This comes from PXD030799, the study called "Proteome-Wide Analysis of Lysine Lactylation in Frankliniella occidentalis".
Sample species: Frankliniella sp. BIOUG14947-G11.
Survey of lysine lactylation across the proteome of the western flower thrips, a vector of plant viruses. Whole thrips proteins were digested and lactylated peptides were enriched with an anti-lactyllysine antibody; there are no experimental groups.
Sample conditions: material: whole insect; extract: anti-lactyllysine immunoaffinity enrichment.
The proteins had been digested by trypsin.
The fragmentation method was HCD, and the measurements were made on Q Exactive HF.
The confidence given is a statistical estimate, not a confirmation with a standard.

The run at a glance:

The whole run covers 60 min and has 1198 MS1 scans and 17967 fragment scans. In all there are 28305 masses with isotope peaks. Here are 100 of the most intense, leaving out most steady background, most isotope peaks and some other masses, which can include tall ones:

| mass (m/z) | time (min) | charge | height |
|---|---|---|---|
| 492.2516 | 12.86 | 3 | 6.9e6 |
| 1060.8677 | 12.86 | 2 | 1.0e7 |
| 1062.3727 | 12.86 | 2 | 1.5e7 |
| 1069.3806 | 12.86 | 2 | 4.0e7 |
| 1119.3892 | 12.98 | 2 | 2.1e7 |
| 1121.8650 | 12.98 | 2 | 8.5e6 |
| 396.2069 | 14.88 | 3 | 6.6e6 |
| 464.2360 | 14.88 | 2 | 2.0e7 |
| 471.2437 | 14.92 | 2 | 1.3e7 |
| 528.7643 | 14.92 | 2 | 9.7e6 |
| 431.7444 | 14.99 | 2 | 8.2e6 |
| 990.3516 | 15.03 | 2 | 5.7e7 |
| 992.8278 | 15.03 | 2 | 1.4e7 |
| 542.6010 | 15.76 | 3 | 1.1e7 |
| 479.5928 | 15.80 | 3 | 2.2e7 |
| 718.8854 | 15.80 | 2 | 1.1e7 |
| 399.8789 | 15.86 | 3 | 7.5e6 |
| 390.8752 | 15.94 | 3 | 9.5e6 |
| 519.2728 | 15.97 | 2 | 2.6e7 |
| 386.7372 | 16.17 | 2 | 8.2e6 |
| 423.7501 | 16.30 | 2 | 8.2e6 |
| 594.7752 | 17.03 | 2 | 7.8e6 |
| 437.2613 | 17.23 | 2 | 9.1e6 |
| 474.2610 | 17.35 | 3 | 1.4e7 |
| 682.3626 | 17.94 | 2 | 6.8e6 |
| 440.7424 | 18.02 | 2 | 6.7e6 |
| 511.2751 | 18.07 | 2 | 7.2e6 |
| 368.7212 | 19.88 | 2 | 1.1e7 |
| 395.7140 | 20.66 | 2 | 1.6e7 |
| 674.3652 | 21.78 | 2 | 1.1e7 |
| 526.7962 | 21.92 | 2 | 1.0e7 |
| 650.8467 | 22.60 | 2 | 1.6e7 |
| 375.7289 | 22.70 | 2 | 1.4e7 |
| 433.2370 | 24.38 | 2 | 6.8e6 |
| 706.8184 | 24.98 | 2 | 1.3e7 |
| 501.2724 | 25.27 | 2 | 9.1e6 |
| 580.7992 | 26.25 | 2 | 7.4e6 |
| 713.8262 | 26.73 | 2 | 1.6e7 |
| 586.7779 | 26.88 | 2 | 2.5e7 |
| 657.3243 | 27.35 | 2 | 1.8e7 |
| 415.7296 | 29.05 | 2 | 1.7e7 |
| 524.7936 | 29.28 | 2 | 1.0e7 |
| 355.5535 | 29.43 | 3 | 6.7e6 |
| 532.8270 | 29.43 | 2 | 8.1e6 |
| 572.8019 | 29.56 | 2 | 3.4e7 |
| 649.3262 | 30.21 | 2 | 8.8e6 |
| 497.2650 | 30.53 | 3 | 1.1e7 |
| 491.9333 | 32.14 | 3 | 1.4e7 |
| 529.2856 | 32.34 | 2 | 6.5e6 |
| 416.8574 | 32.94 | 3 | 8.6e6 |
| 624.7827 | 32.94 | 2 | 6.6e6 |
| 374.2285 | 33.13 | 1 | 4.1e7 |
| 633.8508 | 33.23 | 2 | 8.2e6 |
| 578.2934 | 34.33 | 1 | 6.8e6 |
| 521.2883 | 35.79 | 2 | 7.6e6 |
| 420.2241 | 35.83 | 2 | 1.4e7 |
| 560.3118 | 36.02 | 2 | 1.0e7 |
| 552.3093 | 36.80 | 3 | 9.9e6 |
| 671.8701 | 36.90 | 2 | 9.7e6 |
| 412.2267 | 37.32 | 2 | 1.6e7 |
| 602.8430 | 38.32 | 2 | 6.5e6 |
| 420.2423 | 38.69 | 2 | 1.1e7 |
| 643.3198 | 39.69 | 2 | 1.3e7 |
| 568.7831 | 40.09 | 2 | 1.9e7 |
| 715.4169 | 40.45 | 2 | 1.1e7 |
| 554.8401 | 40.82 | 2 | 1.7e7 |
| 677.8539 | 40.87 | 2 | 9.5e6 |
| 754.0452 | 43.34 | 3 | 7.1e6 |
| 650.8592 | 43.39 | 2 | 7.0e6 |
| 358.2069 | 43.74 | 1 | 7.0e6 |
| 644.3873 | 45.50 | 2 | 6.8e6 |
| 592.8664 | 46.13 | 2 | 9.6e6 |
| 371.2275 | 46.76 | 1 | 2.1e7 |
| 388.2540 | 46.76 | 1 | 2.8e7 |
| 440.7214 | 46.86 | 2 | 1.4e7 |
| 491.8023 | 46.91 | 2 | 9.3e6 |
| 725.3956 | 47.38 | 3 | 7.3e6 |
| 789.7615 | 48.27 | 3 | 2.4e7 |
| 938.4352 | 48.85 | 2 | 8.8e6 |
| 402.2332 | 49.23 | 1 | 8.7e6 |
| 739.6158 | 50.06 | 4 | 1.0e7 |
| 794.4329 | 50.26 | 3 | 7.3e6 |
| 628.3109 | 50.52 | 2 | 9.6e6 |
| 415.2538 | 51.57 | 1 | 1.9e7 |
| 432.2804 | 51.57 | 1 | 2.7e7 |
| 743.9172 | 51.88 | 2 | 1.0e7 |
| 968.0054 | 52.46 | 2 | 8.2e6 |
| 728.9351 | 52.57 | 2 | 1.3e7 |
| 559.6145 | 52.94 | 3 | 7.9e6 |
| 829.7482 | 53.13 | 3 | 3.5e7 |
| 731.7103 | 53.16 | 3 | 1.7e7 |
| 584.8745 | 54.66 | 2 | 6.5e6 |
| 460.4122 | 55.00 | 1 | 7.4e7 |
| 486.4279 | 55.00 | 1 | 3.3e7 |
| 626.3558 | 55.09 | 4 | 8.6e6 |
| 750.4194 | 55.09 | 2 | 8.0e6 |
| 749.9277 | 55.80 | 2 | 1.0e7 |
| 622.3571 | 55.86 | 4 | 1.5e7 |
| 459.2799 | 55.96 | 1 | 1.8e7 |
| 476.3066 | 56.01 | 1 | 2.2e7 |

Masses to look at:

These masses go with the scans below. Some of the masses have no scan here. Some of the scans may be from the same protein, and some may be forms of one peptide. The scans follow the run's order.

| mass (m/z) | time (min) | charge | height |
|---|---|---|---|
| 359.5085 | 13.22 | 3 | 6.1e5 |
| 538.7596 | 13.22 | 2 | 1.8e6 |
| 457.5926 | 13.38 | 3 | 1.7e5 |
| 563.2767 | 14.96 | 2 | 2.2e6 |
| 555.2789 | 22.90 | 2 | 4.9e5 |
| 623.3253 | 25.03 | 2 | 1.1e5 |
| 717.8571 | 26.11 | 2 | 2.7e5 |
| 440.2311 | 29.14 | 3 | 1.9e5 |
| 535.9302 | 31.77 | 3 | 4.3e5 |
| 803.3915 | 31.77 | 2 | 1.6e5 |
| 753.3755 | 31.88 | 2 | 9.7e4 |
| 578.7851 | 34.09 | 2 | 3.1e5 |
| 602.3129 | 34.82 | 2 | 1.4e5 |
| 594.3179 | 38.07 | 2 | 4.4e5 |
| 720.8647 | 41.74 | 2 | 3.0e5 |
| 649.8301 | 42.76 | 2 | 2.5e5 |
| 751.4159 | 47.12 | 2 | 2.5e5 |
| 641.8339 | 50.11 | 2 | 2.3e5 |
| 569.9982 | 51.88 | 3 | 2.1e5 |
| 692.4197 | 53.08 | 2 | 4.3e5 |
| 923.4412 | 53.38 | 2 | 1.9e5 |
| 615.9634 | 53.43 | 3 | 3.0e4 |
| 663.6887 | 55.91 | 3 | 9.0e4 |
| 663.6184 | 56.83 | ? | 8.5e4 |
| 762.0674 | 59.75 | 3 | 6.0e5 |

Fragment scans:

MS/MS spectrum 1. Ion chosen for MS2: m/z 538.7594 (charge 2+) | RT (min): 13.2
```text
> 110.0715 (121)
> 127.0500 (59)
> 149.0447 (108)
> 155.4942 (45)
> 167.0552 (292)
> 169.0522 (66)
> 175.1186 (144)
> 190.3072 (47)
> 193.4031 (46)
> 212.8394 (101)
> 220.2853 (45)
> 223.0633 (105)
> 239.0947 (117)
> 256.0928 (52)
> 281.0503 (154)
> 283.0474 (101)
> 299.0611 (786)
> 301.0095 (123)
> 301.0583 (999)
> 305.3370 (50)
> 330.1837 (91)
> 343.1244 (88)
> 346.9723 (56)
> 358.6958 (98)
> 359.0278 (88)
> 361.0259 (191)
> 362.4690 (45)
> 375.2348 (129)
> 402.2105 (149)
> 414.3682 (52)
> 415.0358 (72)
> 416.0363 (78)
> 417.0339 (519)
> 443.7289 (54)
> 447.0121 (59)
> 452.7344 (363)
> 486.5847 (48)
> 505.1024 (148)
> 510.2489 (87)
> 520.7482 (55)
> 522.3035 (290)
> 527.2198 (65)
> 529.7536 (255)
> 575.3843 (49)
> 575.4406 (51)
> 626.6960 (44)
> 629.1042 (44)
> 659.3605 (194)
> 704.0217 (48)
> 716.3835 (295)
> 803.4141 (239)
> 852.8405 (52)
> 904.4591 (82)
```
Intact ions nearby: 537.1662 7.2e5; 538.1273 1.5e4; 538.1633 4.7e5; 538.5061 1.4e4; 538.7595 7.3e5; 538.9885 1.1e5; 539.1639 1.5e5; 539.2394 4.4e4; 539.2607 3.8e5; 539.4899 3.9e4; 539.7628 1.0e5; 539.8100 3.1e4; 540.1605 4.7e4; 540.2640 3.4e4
Sequence: GDTSGHFK[Lactyl]R
Confidence: very likely
Close rivals: none
From: Annexin (LOC113216562, A0A9C6WVB8, Frankliniella occidentalis)
Identified fragments:
- Imm-H, 110.07
- y(1), 175.12
- b(3)-H2O, 256.09
- y(4)(2+), 330.18
- b(4)-H2O, 343.12
- y(5)(2+), 358.70
- y(2), 375.23
- y(6)(2+), 402.21
- y(7)-H2O(2+), 443.73
- y(7)(2+), 452.73
- y(8)(2+), 510.25
- y(3), 522.30
- prec-H2O(2+), 529.75
- y(4), 659.36
- y(5), 716.38
- y(6), 803.41
- y(7), 904.46

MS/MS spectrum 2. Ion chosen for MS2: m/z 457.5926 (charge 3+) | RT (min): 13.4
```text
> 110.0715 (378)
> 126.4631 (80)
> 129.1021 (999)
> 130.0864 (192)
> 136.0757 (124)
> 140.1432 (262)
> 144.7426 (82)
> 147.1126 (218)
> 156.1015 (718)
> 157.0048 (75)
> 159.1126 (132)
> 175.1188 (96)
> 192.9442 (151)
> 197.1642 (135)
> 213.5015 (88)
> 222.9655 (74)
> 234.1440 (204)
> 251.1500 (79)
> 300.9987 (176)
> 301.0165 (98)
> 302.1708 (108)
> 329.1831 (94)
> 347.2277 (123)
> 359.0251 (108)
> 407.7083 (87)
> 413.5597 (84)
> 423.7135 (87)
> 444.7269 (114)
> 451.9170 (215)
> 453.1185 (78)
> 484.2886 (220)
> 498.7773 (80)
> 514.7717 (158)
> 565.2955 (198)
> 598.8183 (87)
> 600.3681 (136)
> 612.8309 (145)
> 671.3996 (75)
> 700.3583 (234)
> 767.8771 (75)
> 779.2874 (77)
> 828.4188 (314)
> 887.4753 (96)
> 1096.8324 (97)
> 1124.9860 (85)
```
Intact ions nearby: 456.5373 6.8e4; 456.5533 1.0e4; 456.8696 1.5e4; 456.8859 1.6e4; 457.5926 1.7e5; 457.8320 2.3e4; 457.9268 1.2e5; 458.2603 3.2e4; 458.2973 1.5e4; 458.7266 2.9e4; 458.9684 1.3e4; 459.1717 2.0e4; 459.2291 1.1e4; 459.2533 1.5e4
Sequence: KLTK[Lactyl]GASEHISK
Confidence: very likely
Close rivals: none
From: Large ribosomal subunit protein uL13 (LOC113203942, A0A6J1S646, Frankliniella occidentalis)
Identified fragments:
- Imm-H, 110.07
- y(1)-H2O, 129.10
- y(1)-NH3, 130.09
- y(1), 147.11
- y(2), 234.14
- int(K[Lactyl]GA), 329.18
- y(3), 347.23
- prec-NH3(3+), 451.92
- y(4), 484.29
- y(9)(2+), 514.77
- y(10)(2+), 565.30
- b(5), 600.37
- b(11)(2+), 612.83
- b(6), 671.40
- y(6), 700.36
- y(8), 828.42
- b(8), 887.48

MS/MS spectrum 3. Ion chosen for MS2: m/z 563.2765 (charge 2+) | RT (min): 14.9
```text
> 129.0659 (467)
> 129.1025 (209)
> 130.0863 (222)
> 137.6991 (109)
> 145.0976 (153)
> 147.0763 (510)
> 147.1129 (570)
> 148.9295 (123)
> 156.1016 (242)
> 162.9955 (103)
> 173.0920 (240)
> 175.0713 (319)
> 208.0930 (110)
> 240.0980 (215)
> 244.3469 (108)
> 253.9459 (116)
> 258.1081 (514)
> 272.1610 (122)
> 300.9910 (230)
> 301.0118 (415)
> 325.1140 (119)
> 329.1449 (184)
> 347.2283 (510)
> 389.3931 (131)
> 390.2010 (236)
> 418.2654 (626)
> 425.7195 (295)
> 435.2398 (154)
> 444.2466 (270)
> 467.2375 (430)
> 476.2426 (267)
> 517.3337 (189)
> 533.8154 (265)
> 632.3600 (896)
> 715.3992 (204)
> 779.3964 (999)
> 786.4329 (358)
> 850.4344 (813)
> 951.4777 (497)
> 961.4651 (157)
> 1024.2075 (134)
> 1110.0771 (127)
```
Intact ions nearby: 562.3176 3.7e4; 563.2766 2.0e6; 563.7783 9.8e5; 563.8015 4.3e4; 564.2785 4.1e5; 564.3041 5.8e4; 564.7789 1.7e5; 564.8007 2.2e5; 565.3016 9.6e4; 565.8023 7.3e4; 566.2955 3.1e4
Sequence: SSTAM[Oxidation]DVAK[Lactyl]K
Confidence: very likely
Close rivals: none
From: Phosphate carrier protein, mitochondrial (LOC113204863, A0A6J1S5R2, Frankliniella occidentalis)
Identified fragments:
- y(1)-H2O, 129.10
- y(1)-NH3, 130.09
- int(TA-CO), 145.10
- a(2), 147.08
- y(1), 147.11
- int(TA), 173.09
- b(2), 175.07
- b(3)-H2O, 258.11
- int(AK[Lactyl]), 272.16
- b(4)-H2O, 329.14
- y(2), 347.23
- y(6)(2+), 390.20
- y(3), 418.27
- y(7)(2+), 425.72
- y(8)-CH4SO(2+), 444.25
- y(8)-H2O(2+), 467.24
- y(8)(2+), 476.24
- y(4), 517.33
- y(5), 632.36
- y(6)-CH4SO, 715.40
- y(6), 779.40
- y(7)-CH4SO, 786.43
- y(7), 850.43
- y(8), 951.48

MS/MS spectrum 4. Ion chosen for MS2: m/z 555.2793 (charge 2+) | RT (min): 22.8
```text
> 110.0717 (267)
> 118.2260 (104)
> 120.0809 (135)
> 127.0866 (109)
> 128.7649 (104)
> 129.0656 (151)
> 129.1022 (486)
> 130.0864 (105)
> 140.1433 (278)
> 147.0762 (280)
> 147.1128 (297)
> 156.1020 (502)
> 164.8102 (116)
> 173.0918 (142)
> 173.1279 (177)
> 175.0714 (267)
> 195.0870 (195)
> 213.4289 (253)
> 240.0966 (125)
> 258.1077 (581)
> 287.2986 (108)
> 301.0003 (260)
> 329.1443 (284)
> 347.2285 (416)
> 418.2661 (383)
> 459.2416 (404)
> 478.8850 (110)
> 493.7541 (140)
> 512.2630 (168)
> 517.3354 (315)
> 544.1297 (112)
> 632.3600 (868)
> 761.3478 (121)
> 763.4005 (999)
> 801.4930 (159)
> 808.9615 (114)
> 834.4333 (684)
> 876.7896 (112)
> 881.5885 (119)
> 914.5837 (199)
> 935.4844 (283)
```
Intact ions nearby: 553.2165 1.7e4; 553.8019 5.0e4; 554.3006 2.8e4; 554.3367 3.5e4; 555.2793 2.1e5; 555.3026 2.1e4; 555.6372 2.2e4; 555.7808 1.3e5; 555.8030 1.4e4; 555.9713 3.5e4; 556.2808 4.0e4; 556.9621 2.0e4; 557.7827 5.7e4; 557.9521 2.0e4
Against scan 3, the neutral mass is about 15.99 Da lighter. The peaks in common include scan 3's b(2), y(1), y(2), y(3), y(4) and y(5). Shifted by that mass: that scan's y(6) to 763.40, y(7) to 834.43, y(8) to 935.48.
Sequence: SSTAMDVAK[Lactyl]K
Confidence: very likely
Close rivals: none
From: Phosphate carrier protein, mitochondrial (LOC113204863, A0A6J1S5R2, Frankliniella occidentalis)
Identified fragments:
- y(1)-H2O, 129.10
- y(1)-NH3, 130.09
- a(2), 147.08
- y(1), 147.11
- int(TA), 173.09
- b(2), 175.07
- b(3)-H2O, 258.11
- b(4)-H2O, 329.14
- y(2), 347.23
- y(3), 418.27
- y(8)-H2O(2+), 459.24
- y(4), 517.34
- y(5), 632.36
- y(6), 763.40
- y(7), 834.43
- y(8), 935.48

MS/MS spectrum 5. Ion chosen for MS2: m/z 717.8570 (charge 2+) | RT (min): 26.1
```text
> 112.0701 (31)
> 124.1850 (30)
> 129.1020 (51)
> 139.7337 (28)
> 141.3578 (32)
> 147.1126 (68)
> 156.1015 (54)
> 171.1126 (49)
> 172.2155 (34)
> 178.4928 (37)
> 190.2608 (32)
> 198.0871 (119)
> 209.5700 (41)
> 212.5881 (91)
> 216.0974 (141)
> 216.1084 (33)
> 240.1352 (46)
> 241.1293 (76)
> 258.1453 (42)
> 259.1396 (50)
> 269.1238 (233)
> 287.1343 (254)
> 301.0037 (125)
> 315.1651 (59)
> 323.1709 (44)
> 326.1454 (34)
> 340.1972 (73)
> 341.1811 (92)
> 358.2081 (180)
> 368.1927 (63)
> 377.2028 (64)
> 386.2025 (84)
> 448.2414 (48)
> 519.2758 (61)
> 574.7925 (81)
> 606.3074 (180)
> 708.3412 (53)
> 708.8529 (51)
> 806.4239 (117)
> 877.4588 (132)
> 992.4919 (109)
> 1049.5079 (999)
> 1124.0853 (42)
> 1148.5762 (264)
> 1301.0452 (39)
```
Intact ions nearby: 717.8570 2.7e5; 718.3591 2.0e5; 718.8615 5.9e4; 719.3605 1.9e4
Sequence: AGSAVGDAK[Lactyl]SAATEK
Confidence: very likely
Close rivals: none
From: Protein DR_1172 (LOC113208825, A0A9C6XBT0, Frankliniella occidentalis)
Identified fragments:
- y(1)-H2O, 129.10
- y(1), 147.11
- int(AV), 171.11
- b(3)-H2O, 198.09
- b(3), 216.10
- y(2)-H2O, 258.15
- a(4), 259.14
- b(4)-H2O, 269.12
- b(4), 287.13
- int(GSAV), 315.17
- a(5), 358.21
- b(5)-H2O, 368.19
- y(3), 377.20
- b(5), 386.20
- y(4), 448.24
- y(5), 519.28
- y(11)(2+), 574.79
- y(6), 606.31
- prec-H2O(2+), 708.85
- y(7), 806.42
- y(8), 877.46
- y(9), 992.49
- y(10), 1049.51
- y(11), 1148.58

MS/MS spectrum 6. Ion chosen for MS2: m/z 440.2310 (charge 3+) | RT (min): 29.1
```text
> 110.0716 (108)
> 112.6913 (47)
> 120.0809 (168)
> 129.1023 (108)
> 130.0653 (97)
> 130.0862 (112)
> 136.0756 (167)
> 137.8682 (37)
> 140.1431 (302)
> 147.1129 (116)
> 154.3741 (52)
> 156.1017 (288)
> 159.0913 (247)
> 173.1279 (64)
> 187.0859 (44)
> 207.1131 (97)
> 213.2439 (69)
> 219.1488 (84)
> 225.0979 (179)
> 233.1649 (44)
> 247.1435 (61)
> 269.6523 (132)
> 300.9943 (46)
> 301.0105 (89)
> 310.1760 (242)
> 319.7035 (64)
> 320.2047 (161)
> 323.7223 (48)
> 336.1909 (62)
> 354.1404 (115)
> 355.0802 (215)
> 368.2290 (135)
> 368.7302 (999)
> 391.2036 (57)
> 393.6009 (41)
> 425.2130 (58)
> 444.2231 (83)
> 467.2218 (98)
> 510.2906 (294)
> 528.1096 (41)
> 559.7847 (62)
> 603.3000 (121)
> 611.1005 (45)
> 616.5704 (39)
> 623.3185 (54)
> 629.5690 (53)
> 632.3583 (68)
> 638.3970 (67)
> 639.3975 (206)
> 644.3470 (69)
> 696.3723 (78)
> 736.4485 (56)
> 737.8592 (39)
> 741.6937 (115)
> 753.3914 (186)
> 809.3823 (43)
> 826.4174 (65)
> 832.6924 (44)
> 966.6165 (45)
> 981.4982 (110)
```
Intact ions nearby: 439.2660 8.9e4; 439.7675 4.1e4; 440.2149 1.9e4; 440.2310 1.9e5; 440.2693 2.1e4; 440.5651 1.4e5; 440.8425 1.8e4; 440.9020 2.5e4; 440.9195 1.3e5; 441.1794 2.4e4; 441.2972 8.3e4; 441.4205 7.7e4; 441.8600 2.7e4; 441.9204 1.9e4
Sequence: LSHEVGWK[Lactyl]YK
Confidence: very likely
Close rivals: none
From: Large ribosomal subunit protein uL13 (LOC113203942, A0A6J1S646, Frankliniella occidentalis)
Identified fragments:
- Imm-H, 110.07
- y(1)-H2O, 129.10
- y(1)-NH3, 130.09
- Imm-Y, 136.08
- y(1), 147.11
- Imm-W, 159.09
- a(2), 173.13
- y(2), 310.18
- int(SHE), 354.14
- int(GWK[Lactyl]), 444.22
- b(4), 467.22
- y(3), 510.29
- y(8)(2+), 559.78
- y(9)(2+), 603.30
- b(6), 623.32
- y(4), 696.37
- y(5), 753.39
- b(7), 809.38
- y(7), 981.50

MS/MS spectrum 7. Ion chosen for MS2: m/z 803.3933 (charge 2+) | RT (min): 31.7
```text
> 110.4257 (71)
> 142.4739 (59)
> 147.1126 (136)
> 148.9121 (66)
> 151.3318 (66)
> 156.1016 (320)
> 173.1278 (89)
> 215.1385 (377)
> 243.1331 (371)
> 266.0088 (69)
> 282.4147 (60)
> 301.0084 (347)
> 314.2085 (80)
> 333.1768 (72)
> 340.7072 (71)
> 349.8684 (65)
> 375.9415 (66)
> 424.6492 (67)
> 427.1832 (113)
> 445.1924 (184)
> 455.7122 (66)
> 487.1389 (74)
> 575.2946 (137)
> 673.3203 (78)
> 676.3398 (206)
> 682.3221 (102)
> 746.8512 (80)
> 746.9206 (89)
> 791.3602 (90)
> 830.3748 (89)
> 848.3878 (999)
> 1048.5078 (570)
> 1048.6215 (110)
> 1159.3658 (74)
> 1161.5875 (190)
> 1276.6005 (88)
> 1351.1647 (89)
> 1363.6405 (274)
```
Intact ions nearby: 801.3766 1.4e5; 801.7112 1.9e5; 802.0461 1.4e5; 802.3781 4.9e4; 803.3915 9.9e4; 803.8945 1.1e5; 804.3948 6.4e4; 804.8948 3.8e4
Sequence: LESDLK[Lactyl]GDTSGHFK
Confidence: very likely
Close rivals: none
From: Annexin (LOC113216562, A0A9C6WVB8, Frankliniella occidentalis)
Identified fragments:
- y(1), 147.11
- a(2), 215.14
- b(2), 243.13
- int(LK[Lactyl]), 314.21
- b(4)-H2O, 427.18
- b(4), 445.19
- y(5), 575.29
- y(12)-H2O(2+), 673.32
- y(6), 676.34
- y(12)(2+), 682.32
- y(13)(2+), 746.85
- y(7), 791.36
- y(8)-H2O, 830.37
- y(8), 848.39
- y(9), 1048.51
- y(10), 1161.59
- y(11), 1276.60
- y(12), 1363.64

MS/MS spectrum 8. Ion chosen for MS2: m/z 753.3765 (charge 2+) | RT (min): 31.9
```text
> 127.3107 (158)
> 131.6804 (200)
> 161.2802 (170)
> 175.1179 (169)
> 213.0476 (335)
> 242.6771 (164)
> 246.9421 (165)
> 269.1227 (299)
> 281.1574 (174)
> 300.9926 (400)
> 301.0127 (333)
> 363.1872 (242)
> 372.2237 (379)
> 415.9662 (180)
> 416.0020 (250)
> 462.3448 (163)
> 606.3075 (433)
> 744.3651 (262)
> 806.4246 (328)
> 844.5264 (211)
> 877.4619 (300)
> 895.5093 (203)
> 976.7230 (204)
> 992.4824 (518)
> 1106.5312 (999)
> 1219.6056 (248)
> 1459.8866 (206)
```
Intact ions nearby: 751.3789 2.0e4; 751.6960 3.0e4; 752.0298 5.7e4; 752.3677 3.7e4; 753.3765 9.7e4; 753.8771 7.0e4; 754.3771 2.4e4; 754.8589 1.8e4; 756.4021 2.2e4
Sequence: AGSALNDAK[Lactyl]TAATDK
Confidence: very likely
Close rivals: none
From: Protein DR_1172 (LOC113208825, A0A9C6XBT0, Frankliniella occidentalis)
Identified fragments:
- b(4)-H2O, 269.12
- y(3), 363.19
- y(6), 606.31
- prec-H2O(2+), 744.37
- y(7), 806.42
- y(8), 877.46
- y(9), 992.48
- y(10), 1106.53
- y(11), 1219.61

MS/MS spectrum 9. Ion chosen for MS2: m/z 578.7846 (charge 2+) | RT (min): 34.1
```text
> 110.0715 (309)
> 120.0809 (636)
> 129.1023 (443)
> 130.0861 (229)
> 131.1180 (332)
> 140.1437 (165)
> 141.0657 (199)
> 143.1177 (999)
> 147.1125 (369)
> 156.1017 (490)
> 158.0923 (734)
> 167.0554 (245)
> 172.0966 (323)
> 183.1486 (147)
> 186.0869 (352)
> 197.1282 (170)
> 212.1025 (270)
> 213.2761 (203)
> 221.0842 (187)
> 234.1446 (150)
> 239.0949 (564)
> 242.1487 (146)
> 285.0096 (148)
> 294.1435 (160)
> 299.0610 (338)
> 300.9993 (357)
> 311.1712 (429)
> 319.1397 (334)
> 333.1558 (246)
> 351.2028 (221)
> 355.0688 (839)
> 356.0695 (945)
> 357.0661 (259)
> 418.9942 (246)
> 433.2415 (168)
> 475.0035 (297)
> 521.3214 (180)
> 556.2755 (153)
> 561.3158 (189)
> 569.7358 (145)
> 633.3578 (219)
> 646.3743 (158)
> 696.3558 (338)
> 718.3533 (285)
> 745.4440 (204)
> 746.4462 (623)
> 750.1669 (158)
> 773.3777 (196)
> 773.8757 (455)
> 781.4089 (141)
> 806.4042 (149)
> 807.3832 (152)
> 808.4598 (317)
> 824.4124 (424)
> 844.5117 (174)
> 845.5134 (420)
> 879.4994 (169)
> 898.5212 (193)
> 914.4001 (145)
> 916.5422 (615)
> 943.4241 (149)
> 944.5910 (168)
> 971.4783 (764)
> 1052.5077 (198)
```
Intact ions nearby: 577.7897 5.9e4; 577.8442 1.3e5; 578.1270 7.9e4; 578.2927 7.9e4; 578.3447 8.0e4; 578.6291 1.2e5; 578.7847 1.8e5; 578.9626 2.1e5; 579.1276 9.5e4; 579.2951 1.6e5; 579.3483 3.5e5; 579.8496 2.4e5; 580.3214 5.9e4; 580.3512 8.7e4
Sequence: NAFQEK[Lactyl]YGK
Confidence: very likely
Close rivals: none
From: a variant or close relative of Annexin (LOC113216562, A0A9C6WVB8, Frankliniella occidentalis)
Identified fragments:
- Imm-F, 120.08
- y(1)-H2O, 129.10
- y(1)-NH3, 130.09
- y(1), 147.11
- a(2), 158.09
- b(2), 186.09
- b(3), 333.16
- y(5), 696.36
- y(6)-H2O, 806.40
- y(6)-NH3, 807.38
- y(6), 824.41
- y(7), 971.48

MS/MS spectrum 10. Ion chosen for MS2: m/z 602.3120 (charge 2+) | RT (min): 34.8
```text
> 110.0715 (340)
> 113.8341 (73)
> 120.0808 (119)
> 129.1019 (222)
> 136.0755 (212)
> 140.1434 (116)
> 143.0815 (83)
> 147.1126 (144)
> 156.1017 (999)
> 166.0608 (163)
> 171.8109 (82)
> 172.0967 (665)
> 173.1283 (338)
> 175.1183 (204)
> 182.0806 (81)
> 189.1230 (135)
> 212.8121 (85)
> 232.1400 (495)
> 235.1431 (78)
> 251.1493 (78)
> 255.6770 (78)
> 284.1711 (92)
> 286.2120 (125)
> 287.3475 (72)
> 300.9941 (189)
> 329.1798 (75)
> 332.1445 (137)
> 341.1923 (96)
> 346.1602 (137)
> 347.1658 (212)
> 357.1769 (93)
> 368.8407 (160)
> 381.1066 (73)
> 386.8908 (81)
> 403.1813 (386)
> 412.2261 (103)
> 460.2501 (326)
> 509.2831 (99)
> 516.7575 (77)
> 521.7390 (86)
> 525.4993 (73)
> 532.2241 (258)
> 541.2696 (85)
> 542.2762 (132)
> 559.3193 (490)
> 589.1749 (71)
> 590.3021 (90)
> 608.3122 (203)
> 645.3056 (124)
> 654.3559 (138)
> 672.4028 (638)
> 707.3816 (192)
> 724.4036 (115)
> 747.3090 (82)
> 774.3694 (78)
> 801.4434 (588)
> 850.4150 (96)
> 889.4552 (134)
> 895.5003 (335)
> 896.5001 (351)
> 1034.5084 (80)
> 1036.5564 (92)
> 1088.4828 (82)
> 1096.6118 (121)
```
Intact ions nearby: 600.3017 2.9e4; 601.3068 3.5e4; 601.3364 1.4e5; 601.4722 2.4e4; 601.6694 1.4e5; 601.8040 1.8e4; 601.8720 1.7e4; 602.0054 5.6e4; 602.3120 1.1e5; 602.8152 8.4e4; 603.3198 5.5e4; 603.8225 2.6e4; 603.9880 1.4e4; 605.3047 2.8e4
Sequence: SDK[Lactyl]EIVIDGR
Confidence: very likely
Close rivals: none
From: a variant or close relative of Large ribosomal subunit protein uL13 (LOC113203942, A0A6J1S646, Frankliniella occidentalis)
Identified fragments:
- y(1), 175.12
- y(2), 232.14
- y(3), 347.17
- b(3), 403.18
- y(4), 460.25
- b(4), 532.22
- y(5), 559.32
- b(5), 645.31
- y(6), 672.40
- y(7), 801.44

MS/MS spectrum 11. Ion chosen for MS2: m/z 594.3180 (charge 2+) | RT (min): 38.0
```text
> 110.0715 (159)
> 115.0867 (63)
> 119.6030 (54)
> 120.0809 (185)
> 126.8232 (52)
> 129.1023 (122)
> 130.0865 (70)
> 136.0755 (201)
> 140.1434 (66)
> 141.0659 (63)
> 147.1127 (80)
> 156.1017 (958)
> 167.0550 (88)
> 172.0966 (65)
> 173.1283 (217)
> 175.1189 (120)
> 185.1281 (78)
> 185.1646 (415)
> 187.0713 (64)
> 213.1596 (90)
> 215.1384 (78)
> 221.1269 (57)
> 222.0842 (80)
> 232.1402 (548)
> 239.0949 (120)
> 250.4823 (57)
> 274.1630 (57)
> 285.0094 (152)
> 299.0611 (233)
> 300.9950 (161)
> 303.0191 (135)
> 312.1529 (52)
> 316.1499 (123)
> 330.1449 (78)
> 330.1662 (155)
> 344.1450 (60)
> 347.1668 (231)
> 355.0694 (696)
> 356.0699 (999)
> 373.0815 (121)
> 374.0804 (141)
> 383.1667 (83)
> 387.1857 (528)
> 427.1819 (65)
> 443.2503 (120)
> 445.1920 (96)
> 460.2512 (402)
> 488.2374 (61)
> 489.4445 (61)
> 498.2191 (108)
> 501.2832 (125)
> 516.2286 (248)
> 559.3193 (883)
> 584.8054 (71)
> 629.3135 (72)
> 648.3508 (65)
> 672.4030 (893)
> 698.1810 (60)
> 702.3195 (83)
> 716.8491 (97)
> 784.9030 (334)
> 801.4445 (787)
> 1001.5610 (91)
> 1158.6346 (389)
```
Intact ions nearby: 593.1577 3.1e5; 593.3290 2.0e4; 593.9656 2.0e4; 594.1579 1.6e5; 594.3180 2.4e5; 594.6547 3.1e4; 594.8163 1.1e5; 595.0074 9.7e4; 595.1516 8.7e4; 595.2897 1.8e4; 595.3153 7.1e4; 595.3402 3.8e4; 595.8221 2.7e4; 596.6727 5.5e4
Sequence: ADK[Lactyl]EIVIDGR
Confidence: very likely
Close rivals: none
From: Large ribosomal subunit protein uL13 (LOC113203942, A0A6J1S646, Frankliniella occidentalis)
Identified fragments:
- y(1), 175.12
- b(2), 187.07
- y(2), 232.14
- y(3), 347.17
- b(3), 387.19
- int(DK[Lactyl]E-H2O), 427.18
- int(K[Lactyl]EI), 443.25
- int(DK[Lactyl]E), 445.19
- y(4), 460.25
- a(4), 488.24
- b(4)-H2O, 498.22
- y(8)(2+), 501.28
- b(4), 516.23
- y(5), 559.32
- b(5), 629.31
- y(6), 672.40
- y(7), 801.44
- y(8), 1001.56

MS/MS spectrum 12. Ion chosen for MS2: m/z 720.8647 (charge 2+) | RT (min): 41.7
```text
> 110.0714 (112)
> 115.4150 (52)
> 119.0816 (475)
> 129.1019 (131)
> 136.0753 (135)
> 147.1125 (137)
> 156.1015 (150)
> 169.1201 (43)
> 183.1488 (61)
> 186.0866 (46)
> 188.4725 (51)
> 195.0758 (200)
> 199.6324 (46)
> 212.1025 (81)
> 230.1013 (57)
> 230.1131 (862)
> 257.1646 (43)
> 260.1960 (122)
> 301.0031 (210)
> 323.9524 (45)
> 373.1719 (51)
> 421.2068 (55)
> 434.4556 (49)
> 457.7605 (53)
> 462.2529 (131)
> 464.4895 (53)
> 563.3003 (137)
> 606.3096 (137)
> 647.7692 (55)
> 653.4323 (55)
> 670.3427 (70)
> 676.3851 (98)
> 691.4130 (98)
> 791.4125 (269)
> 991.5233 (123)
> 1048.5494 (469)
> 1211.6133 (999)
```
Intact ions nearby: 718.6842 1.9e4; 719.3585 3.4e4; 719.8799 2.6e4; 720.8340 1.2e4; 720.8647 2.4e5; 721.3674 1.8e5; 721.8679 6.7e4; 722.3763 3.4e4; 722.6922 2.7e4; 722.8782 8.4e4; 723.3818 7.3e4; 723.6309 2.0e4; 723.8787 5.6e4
Sequence: TQYGK[Lactyl]DLTSDLK
Confidence: very likely
Close rivals: none
From: Annexin (LOC113216562, A0A9C6WVB8, Frankliniella occidentalis)
Identified fragments:
- y(1)-H2O, 129.10
- Imm-Y, 136.08
- y(1), 147.11
- b(2)-H2O, 212.10
- b(2), 230.11
- y(2), 260.20
- int(GK[Lactyl]D), 373.17
- int(YGK[Lactyl]), 421.21
- y(4), 462.25
- y(5), 563.30
- y(10)(2+), 606.31
- y(11)(2+), 670.34
- y(6), 676.39
- y(7), 791.41
- y(8), 991.52
- y(9), 1048.55
- y(10), 1211.61

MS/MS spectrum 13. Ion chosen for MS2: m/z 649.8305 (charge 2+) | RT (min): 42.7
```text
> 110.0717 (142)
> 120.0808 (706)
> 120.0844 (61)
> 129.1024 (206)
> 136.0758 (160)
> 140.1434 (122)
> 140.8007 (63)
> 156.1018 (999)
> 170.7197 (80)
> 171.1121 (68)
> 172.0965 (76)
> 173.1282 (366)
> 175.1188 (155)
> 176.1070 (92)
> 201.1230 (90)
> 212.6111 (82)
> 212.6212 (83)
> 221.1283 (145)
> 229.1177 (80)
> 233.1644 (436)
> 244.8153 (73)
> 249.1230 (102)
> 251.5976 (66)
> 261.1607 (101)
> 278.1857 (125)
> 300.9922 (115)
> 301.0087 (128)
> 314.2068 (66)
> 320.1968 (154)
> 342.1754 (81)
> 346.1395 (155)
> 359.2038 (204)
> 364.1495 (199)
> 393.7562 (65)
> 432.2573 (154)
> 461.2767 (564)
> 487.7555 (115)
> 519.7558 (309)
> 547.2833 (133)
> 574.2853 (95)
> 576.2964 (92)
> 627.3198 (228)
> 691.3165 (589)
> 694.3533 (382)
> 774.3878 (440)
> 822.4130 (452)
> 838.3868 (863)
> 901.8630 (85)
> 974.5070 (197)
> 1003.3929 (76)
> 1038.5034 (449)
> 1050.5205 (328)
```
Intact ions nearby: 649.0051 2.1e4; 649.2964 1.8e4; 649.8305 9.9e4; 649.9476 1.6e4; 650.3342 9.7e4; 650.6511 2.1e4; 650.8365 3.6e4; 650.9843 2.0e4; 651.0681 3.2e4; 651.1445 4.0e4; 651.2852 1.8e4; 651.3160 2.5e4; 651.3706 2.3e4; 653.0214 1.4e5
Sequence: FLK[Lactyl]FGM[Oxidation]QPSR
Confidence: very likely
Close rivals: none
From: vesicle-fusing ATPase (LOC113205725, A0A6J1S871, Frankliniella occidentalis)
Identified fragments:
- Imm-F, 120.08
- y(1), 175.12
- a(2), 233.16
- b(2), 261.16
- y(3)-NH3, 342.18
- y(3), 359.20
- b(3), 461.28
- y(8)-CH4SO(2+), 487.76
- y(8)(2+), 519.76
- y(9)(2+), 576.30
- y(6)-CH4SO, 627.32
- y(6), 691.32
- y(7)-CH4SO, 774.39
- y(7), 838.39
- y(8)-CH4SO, 974.51
- y(8), 1038.50

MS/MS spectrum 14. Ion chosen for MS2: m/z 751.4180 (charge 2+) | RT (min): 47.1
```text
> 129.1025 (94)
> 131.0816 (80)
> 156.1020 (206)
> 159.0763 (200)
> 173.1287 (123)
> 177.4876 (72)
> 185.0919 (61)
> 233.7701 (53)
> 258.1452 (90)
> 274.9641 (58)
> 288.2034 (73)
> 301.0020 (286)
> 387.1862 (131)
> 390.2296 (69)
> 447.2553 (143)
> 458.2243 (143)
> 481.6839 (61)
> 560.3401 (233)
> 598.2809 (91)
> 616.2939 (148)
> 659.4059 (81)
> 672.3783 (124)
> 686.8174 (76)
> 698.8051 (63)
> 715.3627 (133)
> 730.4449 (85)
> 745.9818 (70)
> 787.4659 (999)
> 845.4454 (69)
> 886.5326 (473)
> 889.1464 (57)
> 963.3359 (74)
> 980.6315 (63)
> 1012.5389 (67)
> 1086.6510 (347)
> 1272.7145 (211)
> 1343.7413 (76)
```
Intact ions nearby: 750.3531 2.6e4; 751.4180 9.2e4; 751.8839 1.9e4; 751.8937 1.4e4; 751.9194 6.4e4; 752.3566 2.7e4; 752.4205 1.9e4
Sequence: SAAGEK[Lactyl]VGAVLGGVSK
Confidence: very likely
Close rivals: none
From: Protein DR_1172 (LOC113208825, A0A9C6XBT0, Frankliniella occidentalis)
Identified fragments:
- y(1)-H2O, 129.10
- a(2), 131.08
- b(2), 159.08
- int(GEK[Lactyl]), 387.19
- y(4), 390.23
- y(5), 447.26
- int(AGEK[Lactyl]), 458.22
- y(6), 560.34
- b(6)-H2O, 598.28
- b(6), 616.29
- y(7), 659.41
- y(14)(2+), 672.38
- b(7), 715.36
- y(8), 730.44
- y(9), 787.47
- y(10), 886.53
- y(11), 1086.65
- y(13), 1272.71
- y(14), 1343.74

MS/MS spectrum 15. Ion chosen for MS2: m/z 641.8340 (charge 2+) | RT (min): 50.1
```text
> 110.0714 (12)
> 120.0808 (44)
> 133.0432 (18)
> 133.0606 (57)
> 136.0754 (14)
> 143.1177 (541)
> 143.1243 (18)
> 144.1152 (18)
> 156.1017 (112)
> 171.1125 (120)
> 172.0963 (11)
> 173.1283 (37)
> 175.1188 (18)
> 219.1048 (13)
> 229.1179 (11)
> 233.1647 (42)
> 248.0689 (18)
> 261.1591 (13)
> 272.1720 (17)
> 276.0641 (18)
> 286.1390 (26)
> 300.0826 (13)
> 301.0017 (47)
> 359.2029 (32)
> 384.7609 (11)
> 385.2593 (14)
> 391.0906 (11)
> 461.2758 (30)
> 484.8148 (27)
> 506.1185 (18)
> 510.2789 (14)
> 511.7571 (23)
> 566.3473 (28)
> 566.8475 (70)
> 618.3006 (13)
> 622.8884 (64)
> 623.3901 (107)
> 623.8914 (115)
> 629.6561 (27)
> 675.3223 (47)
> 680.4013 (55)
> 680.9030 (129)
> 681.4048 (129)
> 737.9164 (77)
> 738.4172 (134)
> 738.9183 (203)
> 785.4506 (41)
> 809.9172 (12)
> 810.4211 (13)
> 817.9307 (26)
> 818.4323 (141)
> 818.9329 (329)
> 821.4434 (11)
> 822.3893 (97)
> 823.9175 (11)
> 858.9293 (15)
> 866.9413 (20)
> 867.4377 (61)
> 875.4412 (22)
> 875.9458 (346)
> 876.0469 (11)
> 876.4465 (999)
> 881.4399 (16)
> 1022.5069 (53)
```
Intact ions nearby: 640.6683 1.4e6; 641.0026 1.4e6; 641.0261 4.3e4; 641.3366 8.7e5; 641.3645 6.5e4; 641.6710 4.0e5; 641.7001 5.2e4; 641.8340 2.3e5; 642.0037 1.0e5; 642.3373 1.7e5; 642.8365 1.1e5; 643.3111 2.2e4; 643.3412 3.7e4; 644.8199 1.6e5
Sequence: FLK[Lactyl]FGMQPSR
Confidence: toss-up
Close rivals: none
From: vesicle-fusing ATPase (LOC113205725, A0A6J1S871, Frankliniella occidentalis), if the peptide is right
Identified fragments:
- Imm-F, 120.08
- y(1), 175.12
- a(2), 233.16
- b(2), 261.16
- y(3), 359.20
- b(3), 461.28
- y(8)(2+), 511.76
- y(5), 618.30
- y(6), 675.32
- y(7), 822.39
- y(8), 1022.51

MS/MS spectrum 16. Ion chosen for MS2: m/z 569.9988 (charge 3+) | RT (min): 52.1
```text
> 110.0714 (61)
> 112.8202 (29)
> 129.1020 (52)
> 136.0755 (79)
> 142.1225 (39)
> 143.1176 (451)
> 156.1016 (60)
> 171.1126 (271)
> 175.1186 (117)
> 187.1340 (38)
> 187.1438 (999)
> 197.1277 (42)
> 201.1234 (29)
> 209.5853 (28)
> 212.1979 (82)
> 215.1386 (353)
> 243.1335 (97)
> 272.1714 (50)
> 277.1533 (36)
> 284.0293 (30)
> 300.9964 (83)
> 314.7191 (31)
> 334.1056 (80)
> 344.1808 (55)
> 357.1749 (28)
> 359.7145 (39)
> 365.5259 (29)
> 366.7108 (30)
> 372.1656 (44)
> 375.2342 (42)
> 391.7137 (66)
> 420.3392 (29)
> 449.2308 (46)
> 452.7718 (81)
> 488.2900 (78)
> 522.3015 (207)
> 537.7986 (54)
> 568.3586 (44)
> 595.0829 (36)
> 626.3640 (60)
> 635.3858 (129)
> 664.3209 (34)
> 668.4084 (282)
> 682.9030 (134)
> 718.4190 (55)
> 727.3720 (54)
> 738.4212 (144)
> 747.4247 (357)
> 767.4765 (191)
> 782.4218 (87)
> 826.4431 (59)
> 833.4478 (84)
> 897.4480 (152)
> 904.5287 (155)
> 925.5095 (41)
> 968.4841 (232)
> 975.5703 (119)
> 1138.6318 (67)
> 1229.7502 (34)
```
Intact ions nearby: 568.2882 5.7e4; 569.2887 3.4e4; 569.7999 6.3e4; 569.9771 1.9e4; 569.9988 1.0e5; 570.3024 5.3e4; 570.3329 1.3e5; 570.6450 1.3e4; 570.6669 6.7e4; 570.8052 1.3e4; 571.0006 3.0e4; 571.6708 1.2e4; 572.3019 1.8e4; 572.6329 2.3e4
Sequence: TIELLYAHVVPK[Lactyl]PR
Confidence: likely
Close rivals: none
From: Phosphate carrier protein, mitochondrial (LOC113204863, A0A6J1S5R2, Frankliniella occidentalis), if the peptide is right
Identified fragments:
- Imm-H, 110.07
- Imm-Y, 136.08
- y(1), 175.12
- a(2), 187.14
- b(2)-H2O, 197.13
- b(2), 215.14
- int(IE), 243.13
- y(2), 272.17
- int(LY), 277.15
- b(3), 344.18
- int(YAH), 372.17
- y(7)(2+), 452.77
- y(8)(2+), 488.29
- y(10)(2+), 626.36
- y(5), 668.41
- y(11)(2+), 682.90
- y(12)-H2O(2+), 738.42
- y(12)(2+), 747.42
- y(6), 767.48
- y(7), 904.53
- y(8), 975.57
- y(9), 1138.63

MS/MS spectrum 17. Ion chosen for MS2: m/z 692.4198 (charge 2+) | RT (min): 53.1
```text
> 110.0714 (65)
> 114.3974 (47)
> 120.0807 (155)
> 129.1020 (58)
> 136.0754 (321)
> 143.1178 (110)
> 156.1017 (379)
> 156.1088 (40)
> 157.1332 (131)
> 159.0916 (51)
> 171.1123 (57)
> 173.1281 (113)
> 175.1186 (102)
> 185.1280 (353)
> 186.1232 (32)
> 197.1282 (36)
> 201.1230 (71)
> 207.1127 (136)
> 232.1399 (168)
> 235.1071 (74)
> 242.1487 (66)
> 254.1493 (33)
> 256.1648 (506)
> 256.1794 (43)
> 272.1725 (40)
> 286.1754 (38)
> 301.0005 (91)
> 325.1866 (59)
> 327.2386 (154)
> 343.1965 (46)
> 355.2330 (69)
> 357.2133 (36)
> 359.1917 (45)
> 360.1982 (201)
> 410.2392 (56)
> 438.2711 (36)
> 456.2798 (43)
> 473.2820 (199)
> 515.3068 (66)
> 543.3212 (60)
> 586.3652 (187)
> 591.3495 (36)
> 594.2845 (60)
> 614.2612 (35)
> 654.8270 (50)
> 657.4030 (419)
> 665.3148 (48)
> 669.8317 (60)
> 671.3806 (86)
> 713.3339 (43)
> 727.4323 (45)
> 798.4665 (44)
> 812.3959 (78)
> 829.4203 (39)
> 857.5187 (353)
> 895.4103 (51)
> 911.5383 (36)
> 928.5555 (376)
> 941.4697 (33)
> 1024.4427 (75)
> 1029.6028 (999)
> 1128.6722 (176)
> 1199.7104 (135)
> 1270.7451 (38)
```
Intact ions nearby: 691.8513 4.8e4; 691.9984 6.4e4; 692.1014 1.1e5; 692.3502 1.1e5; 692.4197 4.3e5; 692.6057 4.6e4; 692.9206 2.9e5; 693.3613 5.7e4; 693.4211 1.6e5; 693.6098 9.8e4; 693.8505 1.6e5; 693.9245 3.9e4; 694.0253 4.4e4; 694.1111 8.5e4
Sequence: LAAVTAK[Lactyl]ALLQGR
Confidence: very likely
Close rivals: none
From: Large ribosomal subunit protein uL13 (LOC113203942, A0A6J1S646, Frankliniella occidentalis)
Identified fragments:
- int(AV-CO), 143.12
- a(2), 157.13
- int(AV), 171.11
- int(VT-CO), 173.13
- y(1), 175.12
- b(2), 185.13
- int(VT), 201.12
- y(2), 232.14
- int(LQ), 242.15
- b(3), 256.16
- a(4), 327.24
- int(AK[Lactyl]A), 343.20
- b(4), 355.23
- y(3), 360.20
- b(5)-H2O, 438.27
- b(5), 456.28
- y(4), 473.28
- y(9)(2+), 515.31
- y(5), 586.37
- y(11)-H2O(2+), 591.35
- y(6), 657.40
- b(7), 727.43
- b(8), 798.47
- y(7), 857.52
- y(8), 928.56
- y(9), 1029.60
- y(10), 1128.67
- y(11), 1199.71
- y(12), 1270.75

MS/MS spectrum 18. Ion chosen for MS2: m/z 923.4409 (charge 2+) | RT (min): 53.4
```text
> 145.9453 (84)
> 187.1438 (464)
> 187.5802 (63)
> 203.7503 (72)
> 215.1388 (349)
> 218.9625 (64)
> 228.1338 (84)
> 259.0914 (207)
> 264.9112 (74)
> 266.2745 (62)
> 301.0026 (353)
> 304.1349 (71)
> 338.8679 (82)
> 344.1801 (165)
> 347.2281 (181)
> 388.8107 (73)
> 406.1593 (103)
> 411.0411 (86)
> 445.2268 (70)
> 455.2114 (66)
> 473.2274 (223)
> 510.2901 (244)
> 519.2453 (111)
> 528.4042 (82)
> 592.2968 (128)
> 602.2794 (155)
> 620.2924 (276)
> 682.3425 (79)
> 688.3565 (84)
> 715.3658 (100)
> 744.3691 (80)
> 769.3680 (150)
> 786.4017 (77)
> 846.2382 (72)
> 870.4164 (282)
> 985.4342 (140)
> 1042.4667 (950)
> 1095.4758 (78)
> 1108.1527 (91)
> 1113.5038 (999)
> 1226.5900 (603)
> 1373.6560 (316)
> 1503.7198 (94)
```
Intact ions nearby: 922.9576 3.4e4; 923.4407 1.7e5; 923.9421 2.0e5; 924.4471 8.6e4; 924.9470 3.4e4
Sequence: TLEEFIAGDTSGDYK[Lactyl]K
Confidence: very likely
Close rivals: none
From: Annexin (LOC113216562, A0A9C6WVB8, Frankliniella occidentalis)
Identified fragments:
- a(2), 187.14
- b(2), 215.14
- int(EE), 259.09
- b(3), 344.18
- y(2), 347.23
- int(EEF), 406.16
- a(4), 445.23
- b(4)-H2O, 455.21
- b(4), 473.23
- y(3), 510.29
- int(LEEF), 519.25
- a(5), 592.30
- b(5)-H2O, 602.28
- b(5), 620.29
- y(5), 682.34
- b(6)-H2O, 715.37
- y(6), 769.37
- b(7)-H2O, 786.40
- y(7), 870.42
- y(8), 985.43
- y(9), 1042.47
- y(10), 1113.50
- y(11), 1226.59
- y(12), 1373.66

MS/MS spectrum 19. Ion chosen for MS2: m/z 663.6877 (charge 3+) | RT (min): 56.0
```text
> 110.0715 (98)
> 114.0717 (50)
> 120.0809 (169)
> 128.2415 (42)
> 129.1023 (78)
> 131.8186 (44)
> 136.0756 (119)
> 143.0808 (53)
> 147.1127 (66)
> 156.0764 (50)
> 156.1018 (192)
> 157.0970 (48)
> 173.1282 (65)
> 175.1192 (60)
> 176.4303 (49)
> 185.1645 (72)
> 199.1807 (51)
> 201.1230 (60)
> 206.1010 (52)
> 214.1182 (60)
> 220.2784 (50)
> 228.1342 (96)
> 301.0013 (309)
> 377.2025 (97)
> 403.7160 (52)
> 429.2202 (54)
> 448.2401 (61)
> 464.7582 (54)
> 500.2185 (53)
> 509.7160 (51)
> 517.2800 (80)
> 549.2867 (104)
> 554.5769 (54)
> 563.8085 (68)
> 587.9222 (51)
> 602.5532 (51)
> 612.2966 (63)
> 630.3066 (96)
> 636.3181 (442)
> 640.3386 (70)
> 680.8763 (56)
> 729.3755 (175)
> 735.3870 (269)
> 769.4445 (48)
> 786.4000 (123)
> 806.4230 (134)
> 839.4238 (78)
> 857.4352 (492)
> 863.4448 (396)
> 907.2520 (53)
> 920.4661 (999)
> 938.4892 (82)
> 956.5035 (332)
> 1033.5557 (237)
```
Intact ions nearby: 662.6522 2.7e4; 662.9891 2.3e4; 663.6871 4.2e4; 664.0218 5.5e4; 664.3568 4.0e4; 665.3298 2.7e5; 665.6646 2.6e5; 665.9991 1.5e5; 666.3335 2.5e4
Sequence: AAASEK[Lactyl]VGAVIGGAVSTATEK
Confidence: very likely
Close rivals: none
From: Protein DR_1172 (LOC113208825, A0A9C6XBT0, Frankliniella occidentalis)
Identified fragments:
- y(1)-H2O, 129.10
- b(2), 143.08
- y(1), 147.11
- int(VG), 157.10
- b(3), 214.12
- int(VGA), 228.13
- y(3), 377.20
- y(8)(2+), 403.72
- b(9)(2+), 429.22
- y(4), 448.24
- y(11)(2+), 517.28
- y(5), 549.29
- b(12)(2+), 563.81
- b(6)-H2O, 612.30
- b(6), 630.31
- y(6), 636.32
- b(7), 729.38
- y(7), 735.39
- b(8), 786.40
- y(8), 806.42
- b(9)-H2O, 839.42
- b(9), 857.44
- y(9), 863.44
- y(10), 920.47
- b(10)-H2O, 938.49
- b(10), 956.50
- y(11), 1033.56

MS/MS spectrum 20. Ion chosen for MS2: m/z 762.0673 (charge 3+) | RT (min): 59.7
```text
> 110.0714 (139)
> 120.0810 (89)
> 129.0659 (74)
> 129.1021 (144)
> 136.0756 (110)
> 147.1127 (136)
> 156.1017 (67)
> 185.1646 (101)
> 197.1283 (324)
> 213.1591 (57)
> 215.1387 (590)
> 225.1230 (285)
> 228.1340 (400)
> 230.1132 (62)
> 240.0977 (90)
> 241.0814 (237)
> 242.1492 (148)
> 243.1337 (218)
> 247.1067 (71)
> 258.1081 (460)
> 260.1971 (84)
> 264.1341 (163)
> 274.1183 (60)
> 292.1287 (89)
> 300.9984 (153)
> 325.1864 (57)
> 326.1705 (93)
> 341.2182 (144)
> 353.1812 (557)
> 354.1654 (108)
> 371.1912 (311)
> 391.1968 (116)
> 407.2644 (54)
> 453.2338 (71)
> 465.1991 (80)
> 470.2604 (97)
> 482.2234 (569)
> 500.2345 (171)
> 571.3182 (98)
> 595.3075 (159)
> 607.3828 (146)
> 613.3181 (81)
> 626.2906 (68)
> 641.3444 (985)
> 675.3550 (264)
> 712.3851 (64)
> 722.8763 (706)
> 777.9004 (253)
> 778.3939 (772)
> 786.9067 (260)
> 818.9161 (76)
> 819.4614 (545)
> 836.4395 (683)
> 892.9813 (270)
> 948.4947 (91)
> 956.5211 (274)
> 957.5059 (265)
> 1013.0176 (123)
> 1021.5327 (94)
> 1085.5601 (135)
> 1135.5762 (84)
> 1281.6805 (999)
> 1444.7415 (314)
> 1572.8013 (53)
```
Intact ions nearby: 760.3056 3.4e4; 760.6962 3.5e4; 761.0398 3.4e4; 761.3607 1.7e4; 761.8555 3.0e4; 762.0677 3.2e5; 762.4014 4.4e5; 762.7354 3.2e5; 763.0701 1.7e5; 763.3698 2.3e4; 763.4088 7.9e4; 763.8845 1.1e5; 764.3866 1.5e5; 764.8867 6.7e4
Sequence: ELQELVQYPVEHPDK[Lactyl]FLK
Confidence: very likely
Close rivals: none
From: vesicle-fusing ATPase (LOC113205725, A0A6J1S871, Frankliniella occidentalis)
Identified fragments:
- Imm-H, 110.07
- Imm-F, 120.08
- y(1)-H2O, 129.10
- Imm-Y, 136.08
- y(1), 147.11
- int(LV-CO), 185.16
- int(PV), 197.13
- int(LV), 213.16
- a(2), 215.14
- b(2)-H2O, 225.12
- int(VQ), 228.13
- int(QE-CO), 230.11
- int(QE-H2O), 240.10
- int(LQ), 242.15
- b(2), 243.13
- int(QE), 258.11
- y(2), 260.20
- int(QY-CO), 264.13
- int(QY), 292.13
- int(PVE), 326.17
- int(LVQ), 341.22
- b(3)-H2O, 353.18
- b(3)-NH3, 354.17
- b(3), 371.19
- int(VQY), 391.20
- y(3), 407.26
- int(QELV), 470.26
- b(4)-H2O, 482.22
- b(4), 500.23
- b(5)-H2O, 595.31
- y(4), 607.38
- b(5), 613.32
- y(10)(2+), 641.34
- b(6), 712.39
- y(11)(2+), 722.88
- y(12)-H2O(2+), 777.90
- y(12)-NH3(2+), 778.39
- y(12)(2+), 786.91
- y(6), 819.46
- y(13)(2+), 836.44
- y(14)(2+), 892.98
- y(15)-H2O(2+), 948.49
- y(7), 956.52
- y(15)(2+), 957.51
- y(16)(2+), 1021.53
- y(8), 1085.56
- y(10), 1281.68
- y(11), 1444.74
- y(12), 1572.80

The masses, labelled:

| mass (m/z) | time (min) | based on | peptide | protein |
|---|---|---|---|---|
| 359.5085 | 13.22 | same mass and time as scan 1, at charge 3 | GDTSGHFK[Lactyl]R | Annexin (A0A9C6WVB8) |
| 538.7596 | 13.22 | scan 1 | GDTSGHFK[Lactyl]R | Annexin (A0A9C6WVB8) |
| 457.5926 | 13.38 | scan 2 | KLTK[Lactyl]GASEHISK | Large ribosomal subunit protein uL13 (A0A6J1S646) |
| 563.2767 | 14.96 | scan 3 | SSTAM[Oxidation]DVAK[Lactyl]K | Phosphate carrier protein, mitochondrial (A0A6J1S5R2) |
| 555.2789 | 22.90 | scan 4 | SSTAMDVAK[Lactyl]K | Phosphate carrier protein, mitochondrial (A0A6J1S5R2) |
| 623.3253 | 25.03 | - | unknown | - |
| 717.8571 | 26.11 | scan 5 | AGSAVGDAK[Lactyl]SAATEK | Protein DR_1172 (A0A9C6XBT0) |
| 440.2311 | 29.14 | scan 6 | LSHEVGWK[Lactyl]YK | Large ribosomal subunit protein uL13 (A0A6J1S646) |
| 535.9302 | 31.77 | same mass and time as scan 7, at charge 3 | LESDLK[Lactyl]GDTSGHFK | Annexin (A0A9C6WVB8) |
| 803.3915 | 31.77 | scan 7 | LESDLK[Lactyl]GDTSGHFK | Annexin (A0A9C6WVB8) |
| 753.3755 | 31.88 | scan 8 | AGSALNDAK[Lactyl]TAATDK | Protein DR_1172 (A0A9C6XBT0) |
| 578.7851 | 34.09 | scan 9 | NAFQEK[Lactyl]YGK | a variant or close relative of Annexin (A0A9C6WVB8) |
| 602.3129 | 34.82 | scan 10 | SDK[Lactyl]EIVIDGR | a variant or close relative of Large ribosomal subunit protein uL13 (A0A6J1S646) |
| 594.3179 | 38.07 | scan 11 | ADK[Lactyl]EIVIDGR | Large ribosomal subunit protein uL13 (A0A6J1S646) |
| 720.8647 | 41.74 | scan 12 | TQYGK[Lactyl]DLTSDLK | Annexin (A0A9C6WVB8) |
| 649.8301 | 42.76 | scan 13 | FLK[Lactyl]FGM[Oxidation]QPSR | vesicle-fusing ATPase (A0A6J1S871) |
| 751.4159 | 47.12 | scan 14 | SAAGEK[Lactyl]VGAVLGGVSK | Protein DR_1172 (A0A9C6XBT0) |
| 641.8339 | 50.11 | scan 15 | FLK[Lactyl]FGMQPSR (only a guess) | vesicle-fusing ATPase (A0A6J1S871), if the peptide is right |
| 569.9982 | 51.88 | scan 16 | TIELLYAHVVPK[Lactyl]PR (uncertain) | Phosphate carrier protein, mitochondrial (A0A6J1S5R2), if the peptide is right |
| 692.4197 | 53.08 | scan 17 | LAAVTAK[Lactyl]ALLQGR | Large ribosomal subunit protein uL13 (A0A6J1S646) |
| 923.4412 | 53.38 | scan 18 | TLEEFIAGDTSGDYK[Lactyl]K | Annexin (A0A9C6WVB8) |
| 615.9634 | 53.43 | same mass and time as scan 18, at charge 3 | TLEEFIAGDTSGDYK[Lactyl]K | Annexin (A0A9C6WVB8) |
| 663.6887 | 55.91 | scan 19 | AAASEK[Lactyl]VGAVIGGAVSTATEK | Protein DR_1172 (A0A9C6XBT0) |
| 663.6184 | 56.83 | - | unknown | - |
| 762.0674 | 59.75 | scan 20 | ELQELVQYPVEHPDK[Lactyl]FLK | vesicle-fusing ATPase (A0A6J1S871) |

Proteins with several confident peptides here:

- Scans 1, 7, 9, 12 and 18: 5 peptides of Annexin (LOC113216562, A0A9C6WVB8, Frankliniella occidentalis) or of its close relatives.
- Scans 2, 6, 10, 11 and 17: 5 peptides of Large ribosomal subunit protein uL13 (LOC113203942, A0A6J1S646, Frankliniella occidentalis) or of its close relatives.
- Scans 5, 8, 14 and 19: 4 peptides of Protein DR_1172 (LOC113208825, A0A9C6XBT0, Frankliniella occidentalis). These scans cover residues 150-164, 179-193, 338-358 and 408-423 of its 465 residues.
- Scans 13 and 20: 2 peptides of vesicle-fusing ATPase (LOC113205725, A0A6J1S871, Frankliniella occidentalis). These scans cover residues 486-510 of its 804 residues. Scan 15 may belong here too.